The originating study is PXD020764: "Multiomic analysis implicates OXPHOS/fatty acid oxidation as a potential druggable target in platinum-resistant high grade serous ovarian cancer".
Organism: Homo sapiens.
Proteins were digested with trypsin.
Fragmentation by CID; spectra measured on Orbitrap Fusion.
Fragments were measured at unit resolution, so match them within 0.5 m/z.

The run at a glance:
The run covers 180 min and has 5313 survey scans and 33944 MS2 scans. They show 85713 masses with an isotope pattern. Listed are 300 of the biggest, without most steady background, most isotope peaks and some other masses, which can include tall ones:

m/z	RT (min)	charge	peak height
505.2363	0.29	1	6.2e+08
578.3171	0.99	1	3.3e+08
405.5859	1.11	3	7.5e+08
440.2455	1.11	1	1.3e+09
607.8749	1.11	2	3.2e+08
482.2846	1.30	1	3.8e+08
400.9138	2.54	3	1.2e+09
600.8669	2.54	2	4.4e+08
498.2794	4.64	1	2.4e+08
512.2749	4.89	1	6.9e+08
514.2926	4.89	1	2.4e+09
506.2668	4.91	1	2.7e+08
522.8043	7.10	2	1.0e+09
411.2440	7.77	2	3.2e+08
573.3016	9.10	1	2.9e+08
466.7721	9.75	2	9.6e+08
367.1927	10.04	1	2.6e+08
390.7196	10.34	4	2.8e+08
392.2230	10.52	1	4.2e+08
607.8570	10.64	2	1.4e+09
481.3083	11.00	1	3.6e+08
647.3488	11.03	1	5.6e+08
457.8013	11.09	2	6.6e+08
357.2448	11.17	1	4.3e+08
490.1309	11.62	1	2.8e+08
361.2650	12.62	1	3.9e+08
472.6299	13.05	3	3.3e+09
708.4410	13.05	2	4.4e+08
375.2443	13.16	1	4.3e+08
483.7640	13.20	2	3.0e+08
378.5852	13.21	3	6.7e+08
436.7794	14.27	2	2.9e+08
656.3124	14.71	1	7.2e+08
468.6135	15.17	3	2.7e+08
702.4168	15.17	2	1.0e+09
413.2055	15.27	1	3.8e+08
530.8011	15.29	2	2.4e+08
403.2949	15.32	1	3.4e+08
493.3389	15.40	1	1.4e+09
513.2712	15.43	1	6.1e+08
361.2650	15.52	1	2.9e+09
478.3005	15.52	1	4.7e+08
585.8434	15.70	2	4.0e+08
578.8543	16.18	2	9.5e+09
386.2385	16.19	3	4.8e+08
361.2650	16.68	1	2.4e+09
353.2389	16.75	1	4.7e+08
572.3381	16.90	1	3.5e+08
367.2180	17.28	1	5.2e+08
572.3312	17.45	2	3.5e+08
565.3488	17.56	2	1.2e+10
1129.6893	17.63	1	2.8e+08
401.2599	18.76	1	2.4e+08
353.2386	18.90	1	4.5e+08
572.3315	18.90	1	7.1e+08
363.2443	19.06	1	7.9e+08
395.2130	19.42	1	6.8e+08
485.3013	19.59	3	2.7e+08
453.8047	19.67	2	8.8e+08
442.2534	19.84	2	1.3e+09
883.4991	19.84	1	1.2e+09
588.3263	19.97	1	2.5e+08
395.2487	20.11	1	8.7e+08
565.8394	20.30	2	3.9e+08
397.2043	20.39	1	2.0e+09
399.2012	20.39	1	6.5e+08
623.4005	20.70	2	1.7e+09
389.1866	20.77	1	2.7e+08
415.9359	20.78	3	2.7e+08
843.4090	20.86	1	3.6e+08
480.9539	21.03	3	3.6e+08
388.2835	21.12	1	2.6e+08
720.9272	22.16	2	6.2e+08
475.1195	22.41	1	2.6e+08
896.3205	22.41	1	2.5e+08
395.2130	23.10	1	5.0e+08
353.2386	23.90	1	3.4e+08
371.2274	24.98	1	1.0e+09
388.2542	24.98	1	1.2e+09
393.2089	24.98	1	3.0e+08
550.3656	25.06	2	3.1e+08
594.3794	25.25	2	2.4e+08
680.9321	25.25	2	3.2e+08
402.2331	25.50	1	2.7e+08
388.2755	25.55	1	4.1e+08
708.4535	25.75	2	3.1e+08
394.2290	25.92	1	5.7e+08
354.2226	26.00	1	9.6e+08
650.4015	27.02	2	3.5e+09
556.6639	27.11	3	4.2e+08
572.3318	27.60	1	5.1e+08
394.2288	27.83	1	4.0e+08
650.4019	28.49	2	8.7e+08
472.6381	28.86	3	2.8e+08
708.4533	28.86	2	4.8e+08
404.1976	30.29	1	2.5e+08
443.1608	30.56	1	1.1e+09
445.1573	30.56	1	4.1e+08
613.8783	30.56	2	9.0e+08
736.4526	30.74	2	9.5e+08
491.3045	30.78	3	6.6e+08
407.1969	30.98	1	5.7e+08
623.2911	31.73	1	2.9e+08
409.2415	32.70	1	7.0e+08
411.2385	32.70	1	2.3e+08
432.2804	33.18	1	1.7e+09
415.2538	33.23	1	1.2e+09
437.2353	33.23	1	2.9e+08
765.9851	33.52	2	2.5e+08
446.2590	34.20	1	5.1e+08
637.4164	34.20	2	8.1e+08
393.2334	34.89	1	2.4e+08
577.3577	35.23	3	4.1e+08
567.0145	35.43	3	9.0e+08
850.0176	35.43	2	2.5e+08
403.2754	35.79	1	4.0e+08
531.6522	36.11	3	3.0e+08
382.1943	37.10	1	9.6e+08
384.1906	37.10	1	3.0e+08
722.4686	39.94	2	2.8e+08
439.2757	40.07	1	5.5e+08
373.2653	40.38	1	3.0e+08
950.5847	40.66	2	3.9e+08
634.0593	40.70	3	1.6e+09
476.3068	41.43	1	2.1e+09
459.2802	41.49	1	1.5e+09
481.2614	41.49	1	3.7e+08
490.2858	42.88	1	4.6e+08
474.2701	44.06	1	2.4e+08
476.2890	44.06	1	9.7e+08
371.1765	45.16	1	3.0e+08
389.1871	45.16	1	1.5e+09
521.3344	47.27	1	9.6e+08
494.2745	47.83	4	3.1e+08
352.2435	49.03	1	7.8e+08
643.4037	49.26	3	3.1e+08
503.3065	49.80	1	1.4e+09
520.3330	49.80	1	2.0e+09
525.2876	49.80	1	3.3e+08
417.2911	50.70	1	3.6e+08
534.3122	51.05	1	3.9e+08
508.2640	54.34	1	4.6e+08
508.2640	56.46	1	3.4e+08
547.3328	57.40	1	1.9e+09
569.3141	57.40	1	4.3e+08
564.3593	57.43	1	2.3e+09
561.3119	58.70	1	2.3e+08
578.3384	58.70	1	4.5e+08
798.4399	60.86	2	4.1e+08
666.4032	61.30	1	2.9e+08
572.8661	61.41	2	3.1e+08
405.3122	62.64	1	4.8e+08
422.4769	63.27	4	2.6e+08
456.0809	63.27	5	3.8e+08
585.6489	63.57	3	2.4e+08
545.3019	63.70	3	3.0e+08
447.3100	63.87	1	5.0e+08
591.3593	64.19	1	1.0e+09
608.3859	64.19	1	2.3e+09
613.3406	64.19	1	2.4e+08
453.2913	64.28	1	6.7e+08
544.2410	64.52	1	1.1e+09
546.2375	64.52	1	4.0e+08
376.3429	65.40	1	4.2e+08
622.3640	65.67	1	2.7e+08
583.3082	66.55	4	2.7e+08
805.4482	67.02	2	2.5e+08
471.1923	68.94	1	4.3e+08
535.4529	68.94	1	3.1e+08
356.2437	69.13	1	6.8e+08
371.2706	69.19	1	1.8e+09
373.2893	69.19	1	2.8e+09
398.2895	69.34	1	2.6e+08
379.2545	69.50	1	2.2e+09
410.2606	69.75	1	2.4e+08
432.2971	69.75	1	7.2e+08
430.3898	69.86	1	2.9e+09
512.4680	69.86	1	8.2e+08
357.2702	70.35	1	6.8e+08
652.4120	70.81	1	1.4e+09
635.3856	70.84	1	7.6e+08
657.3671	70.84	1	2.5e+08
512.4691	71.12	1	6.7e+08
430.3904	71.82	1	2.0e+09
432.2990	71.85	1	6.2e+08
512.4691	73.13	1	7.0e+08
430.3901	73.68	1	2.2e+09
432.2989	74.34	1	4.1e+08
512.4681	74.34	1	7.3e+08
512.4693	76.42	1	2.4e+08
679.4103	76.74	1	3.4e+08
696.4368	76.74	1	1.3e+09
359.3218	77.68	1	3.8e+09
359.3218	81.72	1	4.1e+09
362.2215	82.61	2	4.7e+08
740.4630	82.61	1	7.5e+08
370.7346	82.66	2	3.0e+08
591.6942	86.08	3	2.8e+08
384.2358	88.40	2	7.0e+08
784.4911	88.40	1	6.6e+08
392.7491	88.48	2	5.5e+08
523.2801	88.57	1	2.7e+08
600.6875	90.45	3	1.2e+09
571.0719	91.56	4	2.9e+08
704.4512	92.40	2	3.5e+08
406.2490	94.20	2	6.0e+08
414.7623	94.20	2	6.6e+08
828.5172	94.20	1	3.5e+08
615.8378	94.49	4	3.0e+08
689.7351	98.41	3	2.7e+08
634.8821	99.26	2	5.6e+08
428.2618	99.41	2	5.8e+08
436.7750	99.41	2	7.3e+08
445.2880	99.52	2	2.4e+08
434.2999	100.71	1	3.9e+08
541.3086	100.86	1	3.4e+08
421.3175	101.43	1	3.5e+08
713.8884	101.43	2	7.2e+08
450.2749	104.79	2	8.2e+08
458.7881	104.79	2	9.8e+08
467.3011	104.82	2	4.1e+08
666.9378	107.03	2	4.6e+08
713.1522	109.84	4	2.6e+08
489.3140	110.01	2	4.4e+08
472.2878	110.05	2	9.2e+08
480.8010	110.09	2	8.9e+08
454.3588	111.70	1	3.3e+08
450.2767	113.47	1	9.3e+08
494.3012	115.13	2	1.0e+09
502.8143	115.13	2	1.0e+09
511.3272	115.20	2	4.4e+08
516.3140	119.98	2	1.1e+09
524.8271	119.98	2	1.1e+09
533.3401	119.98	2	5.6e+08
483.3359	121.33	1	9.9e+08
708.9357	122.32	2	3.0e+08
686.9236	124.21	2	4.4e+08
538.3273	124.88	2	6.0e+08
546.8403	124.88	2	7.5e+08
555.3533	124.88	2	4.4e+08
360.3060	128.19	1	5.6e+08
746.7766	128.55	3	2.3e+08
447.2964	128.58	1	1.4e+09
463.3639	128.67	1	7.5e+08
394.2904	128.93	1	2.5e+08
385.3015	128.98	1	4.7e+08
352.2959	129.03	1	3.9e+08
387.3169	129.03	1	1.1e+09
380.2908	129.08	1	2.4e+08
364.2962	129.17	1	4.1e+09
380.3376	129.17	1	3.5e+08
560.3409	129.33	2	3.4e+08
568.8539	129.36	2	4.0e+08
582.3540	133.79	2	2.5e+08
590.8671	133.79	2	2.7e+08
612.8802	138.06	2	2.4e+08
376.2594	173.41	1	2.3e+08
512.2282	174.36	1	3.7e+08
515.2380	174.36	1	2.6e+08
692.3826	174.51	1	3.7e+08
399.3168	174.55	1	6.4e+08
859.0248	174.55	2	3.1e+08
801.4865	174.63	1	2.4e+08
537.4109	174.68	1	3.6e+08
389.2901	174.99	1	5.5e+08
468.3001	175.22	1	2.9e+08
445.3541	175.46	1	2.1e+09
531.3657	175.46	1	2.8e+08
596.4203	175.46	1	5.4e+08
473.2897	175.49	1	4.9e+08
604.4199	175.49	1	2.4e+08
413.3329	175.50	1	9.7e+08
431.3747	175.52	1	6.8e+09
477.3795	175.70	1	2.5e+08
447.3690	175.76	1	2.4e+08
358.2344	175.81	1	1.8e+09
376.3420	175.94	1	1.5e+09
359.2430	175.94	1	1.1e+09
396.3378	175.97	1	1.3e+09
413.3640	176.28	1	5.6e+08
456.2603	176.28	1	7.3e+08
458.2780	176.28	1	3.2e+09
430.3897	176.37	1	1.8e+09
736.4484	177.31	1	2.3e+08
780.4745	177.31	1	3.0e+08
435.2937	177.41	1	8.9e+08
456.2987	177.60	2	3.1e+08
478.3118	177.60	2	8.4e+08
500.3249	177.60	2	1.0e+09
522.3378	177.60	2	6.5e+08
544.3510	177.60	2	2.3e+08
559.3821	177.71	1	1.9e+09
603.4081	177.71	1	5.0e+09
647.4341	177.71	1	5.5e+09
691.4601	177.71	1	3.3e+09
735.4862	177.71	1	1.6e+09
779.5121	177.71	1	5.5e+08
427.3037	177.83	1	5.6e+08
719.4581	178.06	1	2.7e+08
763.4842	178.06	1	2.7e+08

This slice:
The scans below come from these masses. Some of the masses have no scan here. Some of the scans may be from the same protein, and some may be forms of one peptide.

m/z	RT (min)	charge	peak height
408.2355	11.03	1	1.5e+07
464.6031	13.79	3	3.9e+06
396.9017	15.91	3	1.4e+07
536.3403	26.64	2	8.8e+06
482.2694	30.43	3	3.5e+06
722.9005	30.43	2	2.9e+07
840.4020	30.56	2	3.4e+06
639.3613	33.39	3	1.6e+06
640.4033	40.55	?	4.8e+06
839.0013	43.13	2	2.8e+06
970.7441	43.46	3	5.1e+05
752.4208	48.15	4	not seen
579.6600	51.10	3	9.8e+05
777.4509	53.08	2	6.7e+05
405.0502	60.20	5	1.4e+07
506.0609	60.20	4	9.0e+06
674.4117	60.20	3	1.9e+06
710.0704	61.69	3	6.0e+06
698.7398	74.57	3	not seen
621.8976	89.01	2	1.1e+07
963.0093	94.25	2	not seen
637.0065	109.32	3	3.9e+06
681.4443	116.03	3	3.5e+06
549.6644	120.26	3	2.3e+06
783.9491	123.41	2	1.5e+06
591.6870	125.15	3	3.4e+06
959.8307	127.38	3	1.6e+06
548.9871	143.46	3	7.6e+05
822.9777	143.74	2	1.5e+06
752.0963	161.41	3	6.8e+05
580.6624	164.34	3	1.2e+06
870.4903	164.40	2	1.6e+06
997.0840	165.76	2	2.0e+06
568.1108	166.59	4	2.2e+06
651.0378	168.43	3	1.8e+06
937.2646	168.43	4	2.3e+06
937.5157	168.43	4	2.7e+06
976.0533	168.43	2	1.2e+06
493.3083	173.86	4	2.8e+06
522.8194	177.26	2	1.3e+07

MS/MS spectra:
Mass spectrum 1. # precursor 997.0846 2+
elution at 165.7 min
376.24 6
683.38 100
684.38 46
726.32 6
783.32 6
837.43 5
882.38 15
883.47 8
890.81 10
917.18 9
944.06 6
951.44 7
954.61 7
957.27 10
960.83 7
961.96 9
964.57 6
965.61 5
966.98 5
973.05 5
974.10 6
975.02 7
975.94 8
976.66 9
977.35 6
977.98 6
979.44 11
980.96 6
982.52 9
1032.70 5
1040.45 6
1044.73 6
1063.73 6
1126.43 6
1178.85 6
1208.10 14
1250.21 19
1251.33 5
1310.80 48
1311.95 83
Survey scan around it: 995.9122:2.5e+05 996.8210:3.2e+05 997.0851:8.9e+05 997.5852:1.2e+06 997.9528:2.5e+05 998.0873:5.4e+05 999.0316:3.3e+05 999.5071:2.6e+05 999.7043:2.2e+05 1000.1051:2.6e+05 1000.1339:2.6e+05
ID: [+229.1629]-QMFFVISLDPPIK[+229.1629] (0.90)
What each peak is: 683.38: y4; 1310.80: b9; 684.38: y4 isotope; 882.38: b5; 883.47: b5 isotope; 376.24: y1; 783.32: b4

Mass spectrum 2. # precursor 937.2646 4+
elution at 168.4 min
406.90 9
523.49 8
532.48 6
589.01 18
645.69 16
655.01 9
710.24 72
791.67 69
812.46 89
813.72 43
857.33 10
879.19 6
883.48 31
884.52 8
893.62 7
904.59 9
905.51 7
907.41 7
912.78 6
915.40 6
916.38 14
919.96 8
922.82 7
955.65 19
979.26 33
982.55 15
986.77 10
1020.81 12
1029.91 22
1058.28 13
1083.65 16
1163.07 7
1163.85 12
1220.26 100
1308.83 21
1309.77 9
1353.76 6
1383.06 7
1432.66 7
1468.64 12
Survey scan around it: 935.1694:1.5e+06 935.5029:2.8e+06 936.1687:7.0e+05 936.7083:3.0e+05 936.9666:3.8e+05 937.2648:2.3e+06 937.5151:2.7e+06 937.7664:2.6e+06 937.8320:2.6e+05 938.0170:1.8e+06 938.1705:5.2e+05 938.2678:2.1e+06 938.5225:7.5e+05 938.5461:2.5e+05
ID: [+229.1629]-LLHINATALLEYPEYSGPLLPASAVAPGPSALDR (0.90)
What each peak is: 812.46: y8; 710.24: b11++; 791.67: b12++; 883.48: y9; 1029.91: b16++; 1308.83: y14; 589.01: b9++; 645.69: b10++; 982.55: y10; 1058.28: b17++; 1020.81: b16-H2O++; 655.01: y14++; 406.90: y8++; 904.59: b14++; 1309.77: y14 isotope; 884.52: y9 isotope; 1163.07: b19++; 1383.06: b24++; 1432.66: b25++; 532.48: b8++

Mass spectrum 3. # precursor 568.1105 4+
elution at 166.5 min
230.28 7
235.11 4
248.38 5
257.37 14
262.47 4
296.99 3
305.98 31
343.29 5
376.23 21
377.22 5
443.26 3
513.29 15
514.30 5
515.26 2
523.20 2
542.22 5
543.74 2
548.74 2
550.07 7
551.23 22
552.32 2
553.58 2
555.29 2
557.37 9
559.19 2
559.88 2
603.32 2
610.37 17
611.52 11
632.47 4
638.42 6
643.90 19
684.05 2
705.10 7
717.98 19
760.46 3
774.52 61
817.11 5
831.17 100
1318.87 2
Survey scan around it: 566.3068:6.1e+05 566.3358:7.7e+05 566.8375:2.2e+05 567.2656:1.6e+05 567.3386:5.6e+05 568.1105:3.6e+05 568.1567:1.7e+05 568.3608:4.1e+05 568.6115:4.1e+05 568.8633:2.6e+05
ID: [+229.1629]-IPYTTVLRLFLLPHK[+229.1629] (0.99)
What each peak is: 305.98: y3++; 376.23: y1; 643.90: b9++; 610.37: y3; 513.29: y2; 257.37: y2++; 377.22: y1 isotope; 514.30: y2 isotope; 343.29: b1; 603.32: b3

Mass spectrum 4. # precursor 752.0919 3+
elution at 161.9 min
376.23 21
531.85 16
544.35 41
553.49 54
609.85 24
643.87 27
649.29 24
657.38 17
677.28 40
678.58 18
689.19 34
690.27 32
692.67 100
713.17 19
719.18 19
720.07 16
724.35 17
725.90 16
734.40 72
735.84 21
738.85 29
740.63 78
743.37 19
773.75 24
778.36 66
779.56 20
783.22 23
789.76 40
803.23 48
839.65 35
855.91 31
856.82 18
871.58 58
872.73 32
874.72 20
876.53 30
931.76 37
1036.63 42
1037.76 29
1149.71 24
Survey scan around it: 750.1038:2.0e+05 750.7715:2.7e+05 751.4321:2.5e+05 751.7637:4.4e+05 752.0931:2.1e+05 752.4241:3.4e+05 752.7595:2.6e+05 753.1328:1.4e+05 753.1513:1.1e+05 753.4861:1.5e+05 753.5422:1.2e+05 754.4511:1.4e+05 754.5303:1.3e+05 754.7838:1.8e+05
ID: [+229.1629]-AQDITLPHLC[+57.0215]SVLLAFAR (0.99)
What each peak is: 692.67: y12++; 871.58: b6; 553.49: b8++; 1036.63: y9; 544.35: b3; 789.76: y7; 931.76: b15++; 839.65: b13++; 872.73: b6 isotope; 855.91: y15++; 876.53: y8; 1037.76: y9 isotope; 643.87: y11++; 1149.71: y10; 609.85: b9++; 783.22: b12++; 376.23: y3-NH3; 657.38: b4; 724.35: b11-H2O++

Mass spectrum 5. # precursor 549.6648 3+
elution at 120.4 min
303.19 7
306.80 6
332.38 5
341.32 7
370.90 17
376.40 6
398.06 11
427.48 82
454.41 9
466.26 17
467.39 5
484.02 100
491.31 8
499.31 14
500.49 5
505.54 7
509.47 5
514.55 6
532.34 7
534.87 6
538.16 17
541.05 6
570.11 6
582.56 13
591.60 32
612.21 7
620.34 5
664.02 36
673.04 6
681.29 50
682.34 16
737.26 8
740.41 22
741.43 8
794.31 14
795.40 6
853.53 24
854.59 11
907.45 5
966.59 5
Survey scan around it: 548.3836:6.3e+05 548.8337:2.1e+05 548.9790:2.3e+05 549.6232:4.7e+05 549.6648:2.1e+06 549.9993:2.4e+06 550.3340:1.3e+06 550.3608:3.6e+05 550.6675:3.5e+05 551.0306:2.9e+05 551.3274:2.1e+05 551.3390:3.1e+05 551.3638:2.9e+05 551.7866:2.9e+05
ID: [+229.1629]-GLVLQLIQSYQR (0.99)
What each peak is: 484.02: b7++; 427.48: b6++; 681.29: y5; 664.02: b10-H2O++; 591.60: b9++; 853.53: b6; 740.41: b5; 466.26: y3; 370.90: b5++; 682.34: y5 isotope; 499.31: b3; 794.31: y6; 582.56: b9-H2O++; 398.06: y6++; 854.59: b6 isotope; 454.41: y7++; 741.43: b5 isotope; 303.19: y2; 341.32: y5++; 795.40: y6 isotope; 673.04: b10++; 966.59: b7; 907.45: y7; 500.49: b3 isotope; 467.39: y3 isotope

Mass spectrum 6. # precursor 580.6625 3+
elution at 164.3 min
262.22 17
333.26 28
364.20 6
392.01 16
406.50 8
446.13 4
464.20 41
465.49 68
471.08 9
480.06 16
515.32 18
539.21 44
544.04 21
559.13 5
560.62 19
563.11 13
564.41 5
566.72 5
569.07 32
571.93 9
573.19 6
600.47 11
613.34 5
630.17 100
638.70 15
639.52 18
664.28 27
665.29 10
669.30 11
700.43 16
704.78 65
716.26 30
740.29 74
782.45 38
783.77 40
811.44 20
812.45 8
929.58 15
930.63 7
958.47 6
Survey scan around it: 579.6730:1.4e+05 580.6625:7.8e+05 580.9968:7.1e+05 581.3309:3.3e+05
ID: [+229.1629]-TLAPGLFFSLMASR (0.99)
What each peak is: 630.17: b10-H2O++; 740.29: b12++; 465.49: b7++; 704.78: b11++; 539.21: b8++; 464.20: y4; 783.77: b13++; 782.45: b6; 333.26: y3; 664.28: y6; 811.44: y7; 515.32: b3; 262.22: y2; 480.06: y8++; 638.70: b10++; 929.58: b7; 669.30: b5; 665.29: y6 isotope; 406.50: y7++; 812.45: y7 isotope; 930.63: b7 isotope; 573.19: b9-H2O++; 958.47: y8; 613.34: y11++; 446.13: y4-H2O

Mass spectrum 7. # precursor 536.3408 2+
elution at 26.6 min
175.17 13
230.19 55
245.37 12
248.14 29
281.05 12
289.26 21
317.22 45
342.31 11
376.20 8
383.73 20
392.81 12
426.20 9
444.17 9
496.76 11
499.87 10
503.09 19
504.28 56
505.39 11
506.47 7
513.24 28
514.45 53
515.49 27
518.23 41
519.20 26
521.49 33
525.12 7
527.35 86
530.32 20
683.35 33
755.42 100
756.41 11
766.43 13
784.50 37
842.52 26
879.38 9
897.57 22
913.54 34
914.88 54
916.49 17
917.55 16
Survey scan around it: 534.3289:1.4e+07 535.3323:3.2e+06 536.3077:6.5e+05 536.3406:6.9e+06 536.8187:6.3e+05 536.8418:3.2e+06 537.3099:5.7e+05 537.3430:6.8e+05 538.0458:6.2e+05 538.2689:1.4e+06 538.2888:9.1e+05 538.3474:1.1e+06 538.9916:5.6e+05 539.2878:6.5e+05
ID: [+229.1629]-SPVK[+42.0106]TIR (0.75)
What each peak is: 755.42: y6; 527.35: prec-H2O++; 317.22: b1; 784.50: b5; 683.35: b4; 513.24: b3; 897.57: b6; 289.26: a1; 175.17: y1; 766.43: b5-H2O; 392.81: b5++; 342.31: b4++; 756.41: y6 isotope

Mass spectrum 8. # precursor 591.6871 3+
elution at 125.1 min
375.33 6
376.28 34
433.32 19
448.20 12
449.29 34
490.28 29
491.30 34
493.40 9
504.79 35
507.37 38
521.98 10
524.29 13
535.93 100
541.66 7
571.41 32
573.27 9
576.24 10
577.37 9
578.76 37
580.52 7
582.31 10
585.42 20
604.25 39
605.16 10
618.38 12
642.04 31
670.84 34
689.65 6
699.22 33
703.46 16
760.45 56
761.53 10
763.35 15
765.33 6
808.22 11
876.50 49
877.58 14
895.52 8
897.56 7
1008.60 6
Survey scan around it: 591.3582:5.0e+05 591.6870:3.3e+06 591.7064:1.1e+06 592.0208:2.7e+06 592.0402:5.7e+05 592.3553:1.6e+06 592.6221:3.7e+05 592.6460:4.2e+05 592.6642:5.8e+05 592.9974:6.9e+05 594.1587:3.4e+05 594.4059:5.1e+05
ID: [+229.1629]-FTVWLHGVLDK[+229.1629] (0.99)
What each peak is: 535.93: b7++; 760.45: y5; 876.50: b5; 604.25: y3; 507.37: b6++; 376.28: y1; 491.30: y2; 449.29: y6++; 699.22: y10++ or b10++; 642.04: b9++; 585.42: b8++; 703.46: y4; 763.35: b4; 877.58: b5 isotope; 761.53: y5 isotope; 576.24: b8-H2O++; 605.16: y3 isotope; 897.56: y6

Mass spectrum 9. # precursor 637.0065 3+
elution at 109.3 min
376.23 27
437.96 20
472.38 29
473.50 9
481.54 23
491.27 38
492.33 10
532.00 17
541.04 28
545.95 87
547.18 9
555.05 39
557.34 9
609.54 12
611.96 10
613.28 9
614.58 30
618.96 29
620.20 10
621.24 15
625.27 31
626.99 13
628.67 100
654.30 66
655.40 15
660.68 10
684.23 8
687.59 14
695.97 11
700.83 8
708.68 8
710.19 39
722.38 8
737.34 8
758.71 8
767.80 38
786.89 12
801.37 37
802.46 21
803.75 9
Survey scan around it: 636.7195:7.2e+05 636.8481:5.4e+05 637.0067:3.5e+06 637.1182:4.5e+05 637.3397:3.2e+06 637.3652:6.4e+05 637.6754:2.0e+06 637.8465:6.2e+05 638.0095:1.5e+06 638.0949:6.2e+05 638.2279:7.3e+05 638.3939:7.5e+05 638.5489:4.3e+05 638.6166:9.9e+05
ID: [+229.1629]-VHFFNSFFYDK[+229.1629] (0.99)
What each peak is: 628.67: b8++; 545.95: b7-H2O++; 654.30: y3; 710.19: b9++; 555.05: b7++; 491.27: y2; 767.80: b10++; 801.37: y4; 376.23: y1; 481.54: b6++; 802.46: y4 isotope; 437.96: b5++; 655.40: y3 isotope; 492.33: y2 isotope; 613.28: b3; 722.38: y9++

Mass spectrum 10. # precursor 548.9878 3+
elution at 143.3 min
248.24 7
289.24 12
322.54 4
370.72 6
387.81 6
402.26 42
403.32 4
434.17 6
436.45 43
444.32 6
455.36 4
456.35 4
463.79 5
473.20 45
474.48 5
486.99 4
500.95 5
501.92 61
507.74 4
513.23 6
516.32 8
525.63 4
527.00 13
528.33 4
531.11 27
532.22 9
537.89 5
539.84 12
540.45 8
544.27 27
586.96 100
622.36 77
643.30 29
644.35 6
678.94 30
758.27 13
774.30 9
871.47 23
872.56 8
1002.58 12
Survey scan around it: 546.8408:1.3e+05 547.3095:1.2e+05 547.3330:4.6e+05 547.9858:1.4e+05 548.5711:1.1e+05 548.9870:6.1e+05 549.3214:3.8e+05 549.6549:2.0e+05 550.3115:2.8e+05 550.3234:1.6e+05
ID: [+229.1629]-LGWTALMVAAINR (0.99)
What each peak is: 586.96: b9++; 622.36: b10++; 501.92: b7++; 473.20: y4; 436.45: b6++; 402.26: y3; 678.94: b11++; 643.30: y6; 544.27: y5; 871.47: b6; 758.27: b5; 1002.58: b7; 289.24: y2; 774.30: y7; 872.56: b6 isotope; 644.35: y6 isotope; 387.81: y7++; 444.32: y8++; 403.32: y3 isotope; 455.36: y4-H2O

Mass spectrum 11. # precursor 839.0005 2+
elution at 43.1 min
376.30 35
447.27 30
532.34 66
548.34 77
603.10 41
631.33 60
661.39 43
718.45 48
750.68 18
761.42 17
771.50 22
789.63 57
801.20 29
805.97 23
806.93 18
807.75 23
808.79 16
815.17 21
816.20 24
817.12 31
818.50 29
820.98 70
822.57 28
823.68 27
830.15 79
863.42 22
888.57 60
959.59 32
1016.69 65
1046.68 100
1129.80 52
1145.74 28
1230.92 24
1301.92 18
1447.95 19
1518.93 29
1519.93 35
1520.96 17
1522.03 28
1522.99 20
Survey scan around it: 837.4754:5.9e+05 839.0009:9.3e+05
ID: [+229.1629]-SSQVSAGK[+42.0106]ITAK[+229.1629] (0.99)
What each peak is: 1046.68: y8; 830.15: prec-H2O++; 548.34: y3; 532.34: b3; 1016.69: b8; 631.33: b4; 888.57: y6; 1129.80: b9; 718.45: b5; 661.39: y4; 376.30: y1 or a2; 959.59: y7; 447.27: y2; 818.50: a7; 1145.74: y9; 1230.92: b10; 771.50: b6-H2O; 1301.92: b11; 761.42: a6

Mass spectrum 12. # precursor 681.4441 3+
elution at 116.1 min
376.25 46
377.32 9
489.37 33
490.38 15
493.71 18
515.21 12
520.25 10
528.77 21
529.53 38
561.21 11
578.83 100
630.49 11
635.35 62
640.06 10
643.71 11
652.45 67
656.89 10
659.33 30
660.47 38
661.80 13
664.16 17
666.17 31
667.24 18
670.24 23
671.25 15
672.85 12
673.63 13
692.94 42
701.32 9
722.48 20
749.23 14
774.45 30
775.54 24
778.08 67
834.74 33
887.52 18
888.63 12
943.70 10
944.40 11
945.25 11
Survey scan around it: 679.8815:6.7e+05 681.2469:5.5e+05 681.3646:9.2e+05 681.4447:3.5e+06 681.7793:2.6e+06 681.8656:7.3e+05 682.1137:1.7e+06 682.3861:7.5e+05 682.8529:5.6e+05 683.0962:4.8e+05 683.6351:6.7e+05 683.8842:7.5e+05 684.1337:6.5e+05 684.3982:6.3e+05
ID: [+229.1629]-K[+229.1629]PSLTAVIDK[+42.0106]LK[+229.1629] (0.99)
What each peak is: 578.83: b7++; 635.35: b8++; 376.25: y1; 529.53: y7++; 489.37: y2; 659.33: y3; 774.45: y4; 528.77: b6++; 493.71: y6++ or b5++; 887.52: y5; 490.38: y2 isotope; 888.63: y5 isotope; 377.32: y1 isotope

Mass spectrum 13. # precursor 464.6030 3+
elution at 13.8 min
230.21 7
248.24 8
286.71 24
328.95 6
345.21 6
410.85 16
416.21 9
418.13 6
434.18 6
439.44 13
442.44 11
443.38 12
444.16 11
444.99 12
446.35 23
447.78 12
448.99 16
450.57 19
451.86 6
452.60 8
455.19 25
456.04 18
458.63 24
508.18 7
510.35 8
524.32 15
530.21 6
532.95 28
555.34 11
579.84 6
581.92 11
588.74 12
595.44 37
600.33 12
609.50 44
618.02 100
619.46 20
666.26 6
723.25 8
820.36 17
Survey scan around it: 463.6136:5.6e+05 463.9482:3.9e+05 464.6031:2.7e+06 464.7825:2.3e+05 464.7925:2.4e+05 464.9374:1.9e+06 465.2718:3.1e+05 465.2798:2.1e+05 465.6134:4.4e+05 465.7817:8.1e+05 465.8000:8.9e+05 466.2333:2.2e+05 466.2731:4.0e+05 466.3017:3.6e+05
ID: [+229.1629]-SVRPGASYK[+42.0106]R (0.99)
What each peak is: 609.50: b9++; 595.44: y4; 286.71: b3++; 458.63: prec-H2O+++; 820.36: y7; 410.85: y7++; 524.32: b8++; 600.33: b9-H2O++; 555.34: b3-NH3; 416.21: b2; 723.25: y6; 508.18: y3; 345.21: y2; 666.26: y5

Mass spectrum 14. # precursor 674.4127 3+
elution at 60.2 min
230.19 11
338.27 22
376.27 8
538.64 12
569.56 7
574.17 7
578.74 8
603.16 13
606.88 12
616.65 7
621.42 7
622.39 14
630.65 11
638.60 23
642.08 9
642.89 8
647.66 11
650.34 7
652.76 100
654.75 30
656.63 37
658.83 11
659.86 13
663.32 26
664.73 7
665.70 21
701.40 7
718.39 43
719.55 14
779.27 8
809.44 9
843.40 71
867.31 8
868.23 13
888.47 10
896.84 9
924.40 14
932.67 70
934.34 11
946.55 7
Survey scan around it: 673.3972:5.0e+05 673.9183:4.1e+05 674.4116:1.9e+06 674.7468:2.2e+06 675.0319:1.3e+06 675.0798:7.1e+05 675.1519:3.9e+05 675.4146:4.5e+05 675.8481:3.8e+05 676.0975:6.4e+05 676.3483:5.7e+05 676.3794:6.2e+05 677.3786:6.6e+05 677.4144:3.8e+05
ID: [+229.1629]-GFIYVHK[+229.1629]PPVHIR (0.99)
What each peak is: 652.76: b7++; 718.39: y6; 656.63: y9++; 924.40: b12++; 719.55: y6 isotope; 868.23: y12++; 538.64: y7++; 606.88: y8++; 809.44: b5; 621.42: y5; 616.65: b12+++; 946.55: b6

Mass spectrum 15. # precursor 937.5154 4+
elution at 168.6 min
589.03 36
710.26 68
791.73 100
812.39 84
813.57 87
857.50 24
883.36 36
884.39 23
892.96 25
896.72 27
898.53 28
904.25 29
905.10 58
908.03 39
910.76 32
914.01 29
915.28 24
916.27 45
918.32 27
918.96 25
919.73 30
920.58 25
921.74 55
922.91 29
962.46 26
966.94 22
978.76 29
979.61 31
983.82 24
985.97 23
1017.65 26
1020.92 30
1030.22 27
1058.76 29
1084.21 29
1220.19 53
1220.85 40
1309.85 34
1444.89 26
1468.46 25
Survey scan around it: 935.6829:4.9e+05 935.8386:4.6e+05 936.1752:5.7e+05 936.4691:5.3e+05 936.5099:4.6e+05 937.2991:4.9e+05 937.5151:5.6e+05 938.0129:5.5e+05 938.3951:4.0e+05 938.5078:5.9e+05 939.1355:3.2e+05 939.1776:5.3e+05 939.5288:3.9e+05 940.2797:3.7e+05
ID: [+229.1629]-LLHINATALLEYPEYSGPLLPASAVAPGPSALDR isolated at M+1 (0.35); or [+229.1629]-LLHIN[+0.9840]ATALLEYPEYSGPLLPASAVAPGPSALDR (0.20)
Either deamidation, or the instrument picked a heavier isotope.
What each peak is for the first candidate: 791.73: b12++; 812.39: y8; 710.26: b11++; 883.36: y9; 589.03: b9++; 985.97: b15++; 884.39: y9 isotope

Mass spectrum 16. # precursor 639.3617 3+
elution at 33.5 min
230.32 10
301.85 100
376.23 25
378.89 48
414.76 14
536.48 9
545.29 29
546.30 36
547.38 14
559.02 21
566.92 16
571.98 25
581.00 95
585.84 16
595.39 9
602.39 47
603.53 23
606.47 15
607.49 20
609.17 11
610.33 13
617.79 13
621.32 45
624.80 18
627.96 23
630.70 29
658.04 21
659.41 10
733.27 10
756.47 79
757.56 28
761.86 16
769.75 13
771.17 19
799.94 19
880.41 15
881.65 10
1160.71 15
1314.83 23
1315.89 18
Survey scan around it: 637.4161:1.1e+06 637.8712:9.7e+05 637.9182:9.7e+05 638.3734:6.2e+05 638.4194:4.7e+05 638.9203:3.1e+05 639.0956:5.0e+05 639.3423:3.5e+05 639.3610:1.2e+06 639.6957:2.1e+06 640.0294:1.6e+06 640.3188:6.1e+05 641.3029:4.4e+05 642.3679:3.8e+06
ID: [+229.1629]-RTDPEC[+57.0215]TAPIK[+42.0106]K[+229.1629] (0.99)
What each peak is: 301.85: b3++; 581.00: b8++; 756.47: y4; 378.89: y4++; 602.39: b3; 546.30: y2; 545.29: b7++ or y7++; 757.56: y4 isotope; 376.23: y1; 571.98: b8-H2O++; 1314.83: y9; 603.53: b3 isotope; 658.04: y9++; 771.17: b11++; 1315.89: y9 isotope; 761.86: b11-H2O++; 414.76: b5++ or y5++; 547.38: y2 isotope; 609.17: y8++; 659.41: y3

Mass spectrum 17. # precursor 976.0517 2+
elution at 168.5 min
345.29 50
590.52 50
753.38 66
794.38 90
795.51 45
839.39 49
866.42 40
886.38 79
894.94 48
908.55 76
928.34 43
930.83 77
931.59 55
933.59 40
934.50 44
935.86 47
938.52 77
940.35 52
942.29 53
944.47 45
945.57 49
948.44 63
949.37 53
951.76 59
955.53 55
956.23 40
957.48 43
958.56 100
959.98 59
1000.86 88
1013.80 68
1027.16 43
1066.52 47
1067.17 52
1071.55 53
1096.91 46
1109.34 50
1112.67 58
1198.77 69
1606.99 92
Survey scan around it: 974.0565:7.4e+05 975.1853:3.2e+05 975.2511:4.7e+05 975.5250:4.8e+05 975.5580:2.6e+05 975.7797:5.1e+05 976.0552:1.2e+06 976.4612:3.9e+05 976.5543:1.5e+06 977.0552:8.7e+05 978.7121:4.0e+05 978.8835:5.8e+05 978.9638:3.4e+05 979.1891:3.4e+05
ID: [+229.1629]-DPSYFVFLYLTK[+229.1629] (0.99)
What each peak is: 1606.99: y11; 938.52: b6; 1198.77: b8; 1013.80: y6; 1112.67: y7; 590.52: y3; 345.29: b1; 839.39: b5

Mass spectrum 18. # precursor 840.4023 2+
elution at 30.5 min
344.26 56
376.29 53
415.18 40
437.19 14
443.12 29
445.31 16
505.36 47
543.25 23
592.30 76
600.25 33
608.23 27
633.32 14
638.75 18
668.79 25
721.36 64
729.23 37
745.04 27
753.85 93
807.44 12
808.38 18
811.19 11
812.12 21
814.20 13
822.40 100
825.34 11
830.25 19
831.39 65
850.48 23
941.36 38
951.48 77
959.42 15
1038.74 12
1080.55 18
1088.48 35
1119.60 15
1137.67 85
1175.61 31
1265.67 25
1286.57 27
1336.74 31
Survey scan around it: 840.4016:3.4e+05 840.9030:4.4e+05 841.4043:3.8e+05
ID: [+42.0106]-MK[+42.0106]AQGETEESEK[+229.1629] (0.99)
What each peak is: 753.85: y11++; 1137.67: y8; 951.48: y6; 592.30: y3; 831.39: prec-H2O++; 721.36: y4; 344.26: b2; 376.29: y1; 505.36: y2; 415.18: b3; 729.23: b6; 1088.48: b9; 600.25: b5; 1175.61: b10; 1336.74: y10; 1286.57: b11-H2O; 745.04: y11-H2O++; 1265.67: y9; 668.79: y10++; 543.25: b4; 850.48: y5; 830.25: b7; 1080.55: y7; 959.42: b8; 1119.60: y8-H2O; 633.32: y9++

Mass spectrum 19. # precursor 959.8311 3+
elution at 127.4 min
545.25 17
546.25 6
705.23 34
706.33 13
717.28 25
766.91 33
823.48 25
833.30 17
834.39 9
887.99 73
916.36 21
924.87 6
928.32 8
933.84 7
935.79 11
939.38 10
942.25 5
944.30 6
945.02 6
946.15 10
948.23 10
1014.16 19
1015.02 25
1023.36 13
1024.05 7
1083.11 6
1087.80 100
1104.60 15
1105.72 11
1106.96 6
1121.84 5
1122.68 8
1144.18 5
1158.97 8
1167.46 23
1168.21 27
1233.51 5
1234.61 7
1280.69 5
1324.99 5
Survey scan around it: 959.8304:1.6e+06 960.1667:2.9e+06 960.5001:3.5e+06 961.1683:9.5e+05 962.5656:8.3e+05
ID: [+229.1629]-TMHHLLLEVEVIEGTLQC[+57.0215]PESGR (0.90)
What each peak is: 887.99: b13++; 705.23: y6; 766.91: b11++; 1015.02: y18++; 1167.46: b18++; 916.36: b14++; 1014.16: b16-H2O++; 833.30: y7; 545.25: y5; 1104.60: y10; 706.33: y6 isotope; 1023.36: b16++; 1105.72: y10 isotope; 834.39: y7 isotope; 928.32: y8-H2O; 546.25: y5 isotope; 1233.51: y11

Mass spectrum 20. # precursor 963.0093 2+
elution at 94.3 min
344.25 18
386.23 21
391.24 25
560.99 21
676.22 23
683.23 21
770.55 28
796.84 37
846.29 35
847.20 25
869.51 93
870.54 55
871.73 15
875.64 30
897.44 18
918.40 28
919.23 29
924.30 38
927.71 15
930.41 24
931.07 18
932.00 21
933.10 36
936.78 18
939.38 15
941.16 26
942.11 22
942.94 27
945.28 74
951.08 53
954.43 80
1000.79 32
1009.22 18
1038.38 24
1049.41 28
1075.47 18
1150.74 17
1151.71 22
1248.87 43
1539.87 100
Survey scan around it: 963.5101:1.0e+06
ID: [+229.1629]-RPMSAYMLWLNASR (0.90)
What each peak is: 1539.87: y13; 954.43: prec-H2O++; 796.84: b11++; 918.40: b6-NH3; 770.55: y13++; 1049.41: b7-NH3; 1151.71: a8; 386.23: b1; 683.23: b4-H2O or b9++

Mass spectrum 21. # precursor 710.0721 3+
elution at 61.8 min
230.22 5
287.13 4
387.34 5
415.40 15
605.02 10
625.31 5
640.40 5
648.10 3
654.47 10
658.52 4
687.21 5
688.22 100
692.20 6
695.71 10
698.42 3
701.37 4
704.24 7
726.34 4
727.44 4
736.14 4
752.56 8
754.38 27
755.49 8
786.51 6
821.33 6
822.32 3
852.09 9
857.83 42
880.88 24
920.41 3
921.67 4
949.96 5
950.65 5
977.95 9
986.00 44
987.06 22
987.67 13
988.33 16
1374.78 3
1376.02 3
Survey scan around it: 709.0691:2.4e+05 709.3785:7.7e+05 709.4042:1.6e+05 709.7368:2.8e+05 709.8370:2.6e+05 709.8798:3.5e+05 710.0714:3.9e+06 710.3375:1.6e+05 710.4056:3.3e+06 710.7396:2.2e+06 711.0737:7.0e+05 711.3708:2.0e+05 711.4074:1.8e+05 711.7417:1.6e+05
ID: [+229.1629]-GQPLEPK[+229.1629]VYTMGPPR (0.99)
What each peak is: 688.22: y10++; 857.83: y13++; 754.38: b5; 880.88: b12++; 415.40: b2; 605.02: b7++; 654.47: b8++; 852.09: b11++; 977.95: b14++; 752.56: y11++; 755.49: b5 isotope; 704.24: prec-H2O+++; 786.51: b10++; 821.33: y7; 640.40: y6-H2O; 625.31: b4; 387.34: a2; 921.67: y14++; 658.52: y6; 726.34: a5; 287.13: b1; 920.41: y8; 822.32: y7 isotope; 1374.78: y10

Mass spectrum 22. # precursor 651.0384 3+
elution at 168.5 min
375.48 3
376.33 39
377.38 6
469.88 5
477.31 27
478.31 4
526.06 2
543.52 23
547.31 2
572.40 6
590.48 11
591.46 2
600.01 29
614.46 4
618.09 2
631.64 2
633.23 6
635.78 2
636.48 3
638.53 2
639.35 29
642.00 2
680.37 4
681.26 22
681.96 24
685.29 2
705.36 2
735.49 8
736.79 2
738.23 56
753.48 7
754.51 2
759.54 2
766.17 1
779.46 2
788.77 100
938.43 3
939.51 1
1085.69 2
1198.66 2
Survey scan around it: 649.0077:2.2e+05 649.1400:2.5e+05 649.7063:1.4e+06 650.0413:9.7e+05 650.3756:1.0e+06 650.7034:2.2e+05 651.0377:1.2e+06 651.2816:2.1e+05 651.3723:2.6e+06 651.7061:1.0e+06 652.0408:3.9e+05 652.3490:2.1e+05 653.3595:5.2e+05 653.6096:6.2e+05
The same neutral mass as scan 17, at another charge and at about the same time. Recurring here: that scan's b6, b8 and y3.
ID: [+229.1629]-DPSYFVFLYLTK[+229.1629] (0.99)
What each peak is: 788.77: b11++; 738.23: b10++; 376.33: y1; 600.01: b8++; 477.31: y2; 543.52: b7++; 681.26: b9++; 590.48: y3; 735.49: y4-H2O; 753.48: y4; 572.40: y3-H2O; 469.88: b6++; 478.31: y2 isotope; 938.43: b6; 779.46: b11-H2O++; 1085.69: b7; 591.46: y3 isotope; 754.51: y4 isotope; 1198.66: b8; 939.51: b6 isotope

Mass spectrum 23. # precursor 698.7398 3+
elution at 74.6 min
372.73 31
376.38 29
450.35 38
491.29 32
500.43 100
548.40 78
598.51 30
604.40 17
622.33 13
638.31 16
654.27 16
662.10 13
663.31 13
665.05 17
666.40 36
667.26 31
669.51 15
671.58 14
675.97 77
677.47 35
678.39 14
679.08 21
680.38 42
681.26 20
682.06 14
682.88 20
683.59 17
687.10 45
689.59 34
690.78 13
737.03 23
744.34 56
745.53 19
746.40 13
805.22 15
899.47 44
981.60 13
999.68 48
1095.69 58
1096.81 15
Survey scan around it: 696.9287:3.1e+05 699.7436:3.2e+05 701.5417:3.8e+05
ID: [+229.1629]-LASPMK[+42.0106]PVPGTPPSSK[+229.1629] (0.90)
What each peak is: 500.43: y8++; 548.40: b8++; 675.97: b11++; 1095.69: b8; 744.34: y5; 999.68: y8; 899.47: b6; 450.35: b6++; 598.51: b4 or y10++; 376.38: y1; 745.53: y5 isotope; 683.59: y11++; 1096.81: b8 isotope

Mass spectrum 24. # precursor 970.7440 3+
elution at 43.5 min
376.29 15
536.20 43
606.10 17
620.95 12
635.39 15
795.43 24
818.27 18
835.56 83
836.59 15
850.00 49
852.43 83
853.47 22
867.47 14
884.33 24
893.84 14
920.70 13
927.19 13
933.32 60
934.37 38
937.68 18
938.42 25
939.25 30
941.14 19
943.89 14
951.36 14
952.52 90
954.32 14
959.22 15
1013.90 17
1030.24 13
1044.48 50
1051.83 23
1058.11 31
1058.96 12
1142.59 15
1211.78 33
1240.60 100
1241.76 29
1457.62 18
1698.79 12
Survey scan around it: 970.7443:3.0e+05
ID: [+229.1629]-SC[+57.0215]C[+57.0215]SC[+57.0215]C[+57.0215]PVGC[+57.0215]AK[+42.0106]C[+57.0215]AQGC[+57.0215]VC[+57.0215]K[+229.1629] isolated at M+1 (0.99)
What each peak is: 1240.60: b8; 835.56: y12++; 852.43: y5; 933.32: y14++; 1044.48: b6; 850.00: b12++; 536.20: y2; 1211.78: y8; 1058.11: b16++; 1241.76: b8 isotope; 884.33: b5; 795.43: y4; 1051.83: y7; 853.47: y5 isotope; 1457.62: b10; 1013.90: y15++; 635.39: y3; 376.29: y1; 620.95: b8++; 1698.79: b12

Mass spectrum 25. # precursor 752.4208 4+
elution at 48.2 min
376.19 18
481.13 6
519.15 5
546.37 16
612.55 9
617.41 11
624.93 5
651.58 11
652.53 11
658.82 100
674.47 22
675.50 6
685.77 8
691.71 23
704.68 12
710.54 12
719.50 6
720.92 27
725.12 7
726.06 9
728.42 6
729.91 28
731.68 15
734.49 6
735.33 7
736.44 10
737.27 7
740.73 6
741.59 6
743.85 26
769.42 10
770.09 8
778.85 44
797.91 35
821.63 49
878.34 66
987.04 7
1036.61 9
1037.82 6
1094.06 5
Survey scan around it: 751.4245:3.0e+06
ID: [+229.1629]-GQHEPSK[+229.1629]PPPAGETVTGGFGAK[+42.0106]K[+229.1629] (0.90)
What each peak is: 878.34: y6; 821.63: y5 or b12++; 778.85: b19+++; 797.91: b20+++; 743.85: y18+++; 691.71: b16+++; 674.47: y4; 376.19: y1; 546.37: y2; 710.54: b17+++; 617.41: y3; 1036.61: y8; 675.50: y4 isotope

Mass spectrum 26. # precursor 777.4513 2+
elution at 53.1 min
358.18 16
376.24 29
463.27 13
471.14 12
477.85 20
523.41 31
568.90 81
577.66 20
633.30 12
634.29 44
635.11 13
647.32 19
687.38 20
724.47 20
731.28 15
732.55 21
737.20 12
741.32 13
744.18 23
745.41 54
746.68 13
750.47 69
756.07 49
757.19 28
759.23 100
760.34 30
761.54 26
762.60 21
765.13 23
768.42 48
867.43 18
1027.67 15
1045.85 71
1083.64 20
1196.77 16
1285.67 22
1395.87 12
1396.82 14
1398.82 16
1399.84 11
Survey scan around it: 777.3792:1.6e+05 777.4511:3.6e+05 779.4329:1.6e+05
ID: [+229.1629]-QLSESFK[+42.0106]SK[+229.1629] (0.99)
What each peak is: 768.42: prec-H2O++; 376.24: y1; 687.38: b4; 1083.64: y7; 867.43: y5; 358.18: b1; 1196.77: y8; 463.27: y2; 471.14: b2; 633.30: y3

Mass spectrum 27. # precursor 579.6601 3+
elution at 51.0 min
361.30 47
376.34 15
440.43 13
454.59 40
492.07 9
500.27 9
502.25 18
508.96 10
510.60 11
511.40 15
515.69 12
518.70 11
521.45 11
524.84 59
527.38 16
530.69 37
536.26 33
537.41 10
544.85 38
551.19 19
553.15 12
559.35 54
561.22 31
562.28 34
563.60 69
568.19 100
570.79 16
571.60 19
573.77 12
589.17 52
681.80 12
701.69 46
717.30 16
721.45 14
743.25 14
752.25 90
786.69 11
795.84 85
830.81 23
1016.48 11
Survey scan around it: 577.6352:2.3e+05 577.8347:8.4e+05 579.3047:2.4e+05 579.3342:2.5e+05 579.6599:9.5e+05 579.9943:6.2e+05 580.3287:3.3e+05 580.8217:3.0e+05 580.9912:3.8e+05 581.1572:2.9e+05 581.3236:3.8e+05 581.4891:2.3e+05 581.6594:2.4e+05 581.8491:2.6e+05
ID: [+229.1629]-HALK[+42.0106]WIRPQTSE (0.99)
What each peak is: 752.25: b10++; 795.84: b11++; 589.17: b7++; 361.30: b4++; 701.69: b9++; 454.59: b5++; 530.69: b11+++; 561.22: y5; 551.19: b3; 717.30: y6; 721.45: b4; 573.77: prec-H2O+++; 1016.48: y8; 508.96: y8++

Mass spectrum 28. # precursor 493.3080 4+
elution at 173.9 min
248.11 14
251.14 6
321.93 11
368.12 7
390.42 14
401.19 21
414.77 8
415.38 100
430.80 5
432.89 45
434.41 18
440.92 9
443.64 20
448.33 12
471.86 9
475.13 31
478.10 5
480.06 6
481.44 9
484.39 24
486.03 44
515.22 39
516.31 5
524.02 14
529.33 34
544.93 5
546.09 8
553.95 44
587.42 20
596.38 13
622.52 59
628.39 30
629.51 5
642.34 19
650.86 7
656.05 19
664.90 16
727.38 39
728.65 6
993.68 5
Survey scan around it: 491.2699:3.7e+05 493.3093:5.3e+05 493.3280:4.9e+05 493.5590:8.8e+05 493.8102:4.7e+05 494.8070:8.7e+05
ID: [+229.1629]-VADLVHILTHLQLLR (0.99)
What each peak is: 415.38: y10+++; 622.52: y10++; 432.89: b6++; 553.95: y9++; 486.03: y12+++; 515.22: b3; 727.38: b5; 529.33: y4; 628.39: b4; 401.19: y3; 587.42: b9-H2O++; 443.64: b10+++; 642.34: y5; 656.05: b10-H2O++; 664.90: b10++; 390.42: y6++; 524.02: b12+++; 596.38: b9++; 448.33: y11+++; 321.93: y5++; 440.92: y7++; 481.44: b11+++; 546.09: b8++; 728.65: y12++; 629.51: b4 isotope; 544.93: y9-H2O++; 993.68: y8; 516.31: b3 isotope

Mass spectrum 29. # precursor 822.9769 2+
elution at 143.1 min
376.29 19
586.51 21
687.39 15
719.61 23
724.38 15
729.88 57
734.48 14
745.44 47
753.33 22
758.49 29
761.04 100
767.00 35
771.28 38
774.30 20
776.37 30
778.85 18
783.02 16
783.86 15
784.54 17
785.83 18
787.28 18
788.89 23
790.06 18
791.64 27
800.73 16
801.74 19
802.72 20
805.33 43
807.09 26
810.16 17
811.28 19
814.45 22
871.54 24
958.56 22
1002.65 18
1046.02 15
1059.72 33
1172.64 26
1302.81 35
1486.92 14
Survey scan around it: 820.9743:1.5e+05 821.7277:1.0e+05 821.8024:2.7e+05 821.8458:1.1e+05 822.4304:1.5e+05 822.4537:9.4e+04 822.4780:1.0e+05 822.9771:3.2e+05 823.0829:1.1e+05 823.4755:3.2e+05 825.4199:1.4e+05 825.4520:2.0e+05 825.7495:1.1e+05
Same neutral mass as scan 10, at another charge and at about the same time. Recurring here: scan 10's b5, b6, b7 and y7.
ID: [+229.1629]-LGWTALMVAAINR (0.99)
What each peak is: 1302.81: y12; 1059.72: y10; 758.49: b5; 1172.64: b9; 871.54: b6; 958.56: y9; 586.51: b3; 774.30: y7; 1002.65: b7; 687.39: b4

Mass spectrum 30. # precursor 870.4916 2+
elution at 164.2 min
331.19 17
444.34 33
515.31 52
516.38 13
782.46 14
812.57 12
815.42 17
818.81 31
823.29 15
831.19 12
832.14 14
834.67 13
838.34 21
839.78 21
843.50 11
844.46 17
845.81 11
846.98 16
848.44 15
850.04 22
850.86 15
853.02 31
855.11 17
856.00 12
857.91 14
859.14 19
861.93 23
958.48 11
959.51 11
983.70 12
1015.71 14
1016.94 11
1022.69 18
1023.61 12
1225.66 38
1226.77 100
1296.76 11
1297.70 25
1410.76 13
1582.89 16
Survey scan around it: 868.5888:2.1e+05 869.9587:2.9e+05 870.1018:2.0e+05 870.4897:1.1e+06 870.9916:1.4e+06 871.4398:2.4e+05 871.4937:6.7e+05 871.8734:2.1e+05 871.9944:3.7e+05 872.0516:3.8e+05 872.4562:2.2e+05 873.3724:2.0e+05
Same neutral mass as scan 6, in a different charge state and at about the same time. The peaks in common include that scan's b3, b6 and y8.
ID: [+229.1629]-TLAPGLFFSLMASR (0.90)
What each peak is: 515.31: b3; 1225.66: y11; 444.34: b2; 331.19: b1; 782.46: b6; 516.38: b3 isotope; 1296.76: y12; 958.48: y8

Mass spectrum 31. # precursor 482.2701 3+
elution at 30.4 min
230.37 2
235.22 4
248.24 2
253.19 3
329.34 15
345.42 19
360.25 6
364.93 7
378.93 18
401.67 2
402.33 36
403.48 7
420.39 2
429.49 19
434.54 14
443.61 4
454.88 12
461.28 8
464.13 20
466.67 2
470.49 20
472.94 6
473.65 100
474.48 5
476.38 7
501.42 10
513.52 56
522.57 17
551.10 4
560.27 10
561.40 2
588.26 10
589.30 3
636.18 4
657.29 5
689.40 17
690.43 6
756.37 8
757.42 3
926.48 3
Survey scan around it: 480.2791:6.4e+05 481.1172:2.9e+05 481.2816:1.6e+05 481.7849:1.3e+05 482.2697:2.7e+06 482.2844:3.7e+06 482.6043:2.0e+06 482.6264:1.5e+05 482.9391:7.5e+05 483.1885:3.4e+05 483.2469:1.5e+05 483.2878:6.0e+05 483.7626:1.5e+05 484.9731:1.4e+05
ID: [+229.1629]-SGADPVTSVGK[+42.0106]R (0.99)
What each peak is: 513.52: b9-H2O++; 402.33: y3; 345.42: y6++ or y2; 429.49: b7++; 378.93: b6++; 522.57: b9++; 689.40: y6; 329.34: b5++; 434.54: y8-H2O++; 560.27: b4; 588.26: y5; 501.42: y4; 756.37: b6; 476.38: prec-H2O+++; 403.48: y3 isotope; 690.43: y6 isotope; 472.94: b8++; 657.29: b5; 551.10: b10++; 636.18: b11++; 443.61: y8++; 757.42: b6 isotope; 926.48: b8-H2O; 589.30: y5 isotope; 561.40: b4 isotope

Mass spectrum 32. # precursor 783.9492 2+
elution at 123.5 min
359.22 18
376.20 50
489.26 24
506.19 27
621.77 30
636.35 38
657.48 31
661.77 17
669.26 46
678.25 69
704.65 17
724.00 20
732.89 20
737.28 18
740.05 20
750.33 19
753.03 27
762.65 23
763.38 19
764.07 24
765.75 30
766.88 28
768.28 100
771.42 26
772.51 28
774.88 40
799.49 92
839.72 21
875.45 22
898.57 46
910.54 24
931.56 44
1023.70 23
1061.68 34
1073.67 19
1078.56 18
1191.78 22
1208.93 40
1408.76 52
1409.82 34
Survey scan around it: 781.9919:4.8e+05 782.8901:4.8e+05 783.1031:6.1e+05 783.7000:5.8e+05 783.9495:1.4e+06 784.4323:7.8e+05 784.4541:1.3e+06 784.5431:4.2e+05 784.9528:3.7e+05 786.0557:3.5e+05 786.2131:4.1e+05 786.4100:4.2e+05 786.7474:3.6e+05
ID: [+229.1629]-EFYVYFLK[+229.1629] (0.99)
What each peak is: 768.28: b4; 799.49: y4; 376.20: y1; 898.57: y5; 669.26: b3; 931.56: b5; 774.88: prec-H2O++; 1208.93: y7; 636.35: y3; 1061.68: y6; 506.19: b2; 489.26: y2; 1191.78: b7 or y7-NH3; 750.33: b4-H2O; 1078.56: b6; 359.22: b1

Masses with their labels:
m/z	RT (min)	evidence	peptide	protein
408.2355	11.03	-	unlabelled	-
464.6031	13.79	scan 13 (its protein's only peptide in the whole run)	[+229.1629]-SVRPGASYK[+42.0106]R	PPHLN1 (rests on one peptide)
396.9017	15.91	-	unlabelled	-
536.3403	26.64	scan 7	[+229.1629]-SPVK[+42.0106]TIR (uncertain)	CSNK2B, if the peptide is right
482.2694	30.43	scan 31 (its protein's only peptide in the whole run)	[+229.1629]-SGADPVTSVGK[+42.0106]R	BRF1 (rests on one peptide)
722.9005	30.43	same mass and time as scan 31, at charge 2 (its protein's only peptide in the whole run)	[+229.1629]-SGADPVTSVGK[+42.0106]R	BRF1 (rests on one peptide)
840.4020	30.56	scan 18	[+42.0106]-MK[+42.0106]AQGETEESEK[+229.1629]	MED1
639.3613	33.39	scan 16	[+229.1629]-RTDPEC[+57.0215]TAPIK[+42.0106]K[+229.1629]	CMTR1
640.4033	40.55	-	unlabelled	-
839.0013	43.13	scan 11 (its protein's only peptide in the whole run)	[+229.1629]-SSQVSAGK[+42.0106]ITAK[+229.1629]	TASP1 (rests on one peptide)
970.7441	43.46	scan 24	[+229.1629]-SC[+57.0215]C[+57.0215]SC[+57.0215]C[+57.0215]PVGC[+57.0215]AK[+42.0106]C[+57.0215]AQGC[+57.0215]VC[+57.0215]K[+229.1629] isolated at M+1	MT1E
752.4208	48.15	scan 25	[+229.1629]-GQHEPSK[+229.1629]PPPAGETVTGGFGAK[+42.0106]K[+229.1629]	CCDC86
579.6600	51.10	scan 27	[+229.1629]-HALK[+42.0106]WIRPQTSE	ZC3H14
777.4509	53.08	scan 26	[+229.1629]-QLSESFK[+42.0106]SK[+229.1629]	SSRP1
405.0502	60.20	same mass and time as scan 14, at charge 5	[+229.1629]-GFIYVHK[+229.1629]PPVHIR	SSRP1
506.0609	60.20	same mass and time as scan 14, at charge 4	[+229.1629]-GFIYVHK[+229.1629]PPVHIR	SSRP1
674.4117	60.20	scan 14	[+229.1629]-GFIYVHK[+229.1629]PPVHIR	SSRP1
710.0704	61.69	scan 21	[+229.1629]-GQPLEPK[+229.1629]VYTMGPPR	-
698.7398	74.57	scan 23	[+229.1629]-LASPMK[+42.0106]PVPGTPPSSK[+229.1629]	MED1
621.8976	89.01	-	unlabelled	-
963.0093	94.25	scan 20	[+229.1629]-RPMSAYMLWLNASR	SSRP1
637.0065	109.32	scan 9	[+229.1629]-VHFFNSFFYDK[+229.1629]	SENP3
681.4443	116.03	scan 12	[+229.1629]-K[+229.1629]PSLTAVIDK[+42.0106]LK[+229.1629]	MED1
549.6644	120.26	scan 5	[+229.1629]-GLVLQLIQSYQR	SENP3
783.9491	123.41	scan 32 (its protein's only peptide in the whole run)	[+229.1629]-EFYVYFLK[+229.1629]	HAUS3 (rests on one peptide)
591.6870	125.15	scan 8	[+229.1629]-FTVWLHGVLDK[+229.1629]	ZC3H14
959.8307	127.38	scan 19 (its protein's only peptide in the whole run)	[+229.1629]-TMHHLLLEVEVIEGTLQC[+57.0215]PESGR	TRMT112 (rests on one peptide)
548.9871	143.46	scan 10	[+229.1629]-LGWTALMVAAINR	CLPB (or a close relative)
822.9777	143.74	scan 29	[+229.1629]-LGWTALMVAAINR	CLPB (or a close relative)
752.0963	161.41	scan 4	[+229.1629]-AQDITLPHLC[+57.0215]SVLLAFAR	TBRG4
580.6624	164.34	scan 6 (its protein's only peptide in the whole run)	[+229.1629]-TLAPGLFFSLMASR	DHRS7B (rests on one peptide)
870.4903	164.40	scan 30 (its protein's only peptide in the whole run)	[+229.1629]-TLAPGLFFSLMASR	DHRS7B (rests on one peptide)
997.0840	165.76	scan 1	[+229.1629]-QMFFVISLDPPIK[+229.1629]	SSRP1
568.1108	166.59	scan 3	[+229.1629]-IPYTTVLRLFLLPHK[+229.1629]	SSRP1
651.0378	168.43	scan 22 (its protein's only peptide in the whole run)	[+229.1629]-DPSYFVFLYLTK[+229.1629]	PREPL (rests on one peptide)
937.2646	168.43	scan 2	[+229.1629]-LLHINATALLEYPEYSGPLLPASAVAPGPSALDR	TBRG4
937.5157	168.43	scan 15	[+229.1629]-LLHINATALLEYPEYSGPLLPASAVAPGPSALDR isolated at M+1 (only a guess)	TBRG4, if the peptide is right
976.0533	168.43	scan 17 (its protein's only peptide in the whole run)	[+229.1629]-DPSYFVFLYLTK[+229.1629]	PREPL (rests on one peptide)
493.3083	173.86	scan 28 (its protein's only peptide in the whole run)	[+229.1629]-VADLVHILTHLQLLR	IRAK1 (rests on one peptide)
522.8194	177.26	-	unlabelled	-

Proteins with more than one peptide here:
- Scans 1, 3, 14, 20 and 26: 5 peptides of FACT complex subunit SSRP1 (SSRP1, Q08945). These scans cover residues 234-248, 252-264, 358-370, 549-562 and 655-663 of its 709 residues.
- Scans 2 and 4: 2 peptides of FAST kinase domain-containing protein 4 (TBRG4, Q969Z0). These scans cover residues 361-378 and 454-487 of its 631 residues. Scan 15 may belong here too.
- Scans 5 and 9: 2 peptides of Sentrin-specific protease 3 (SENP3, Q9H4L4). These scans cover residues 358-369 and 422-432 of its 574 residues.
- Scans 8 and 27: 2 peptides of Zinc finger CCCH domain-containing protein 14 (ZC3H14, Q6PJT7). These scans cover residues 62-72 and 725-736 of its 736 residues.
- Scans 12, 18 and 23: 3 peptides of Mediator of RNA polymerase II transcription subunit 1 (MED1, Q15648). These scans cover residues 1-12, 1205-1220 and 1300-1311 of its 1581 residues.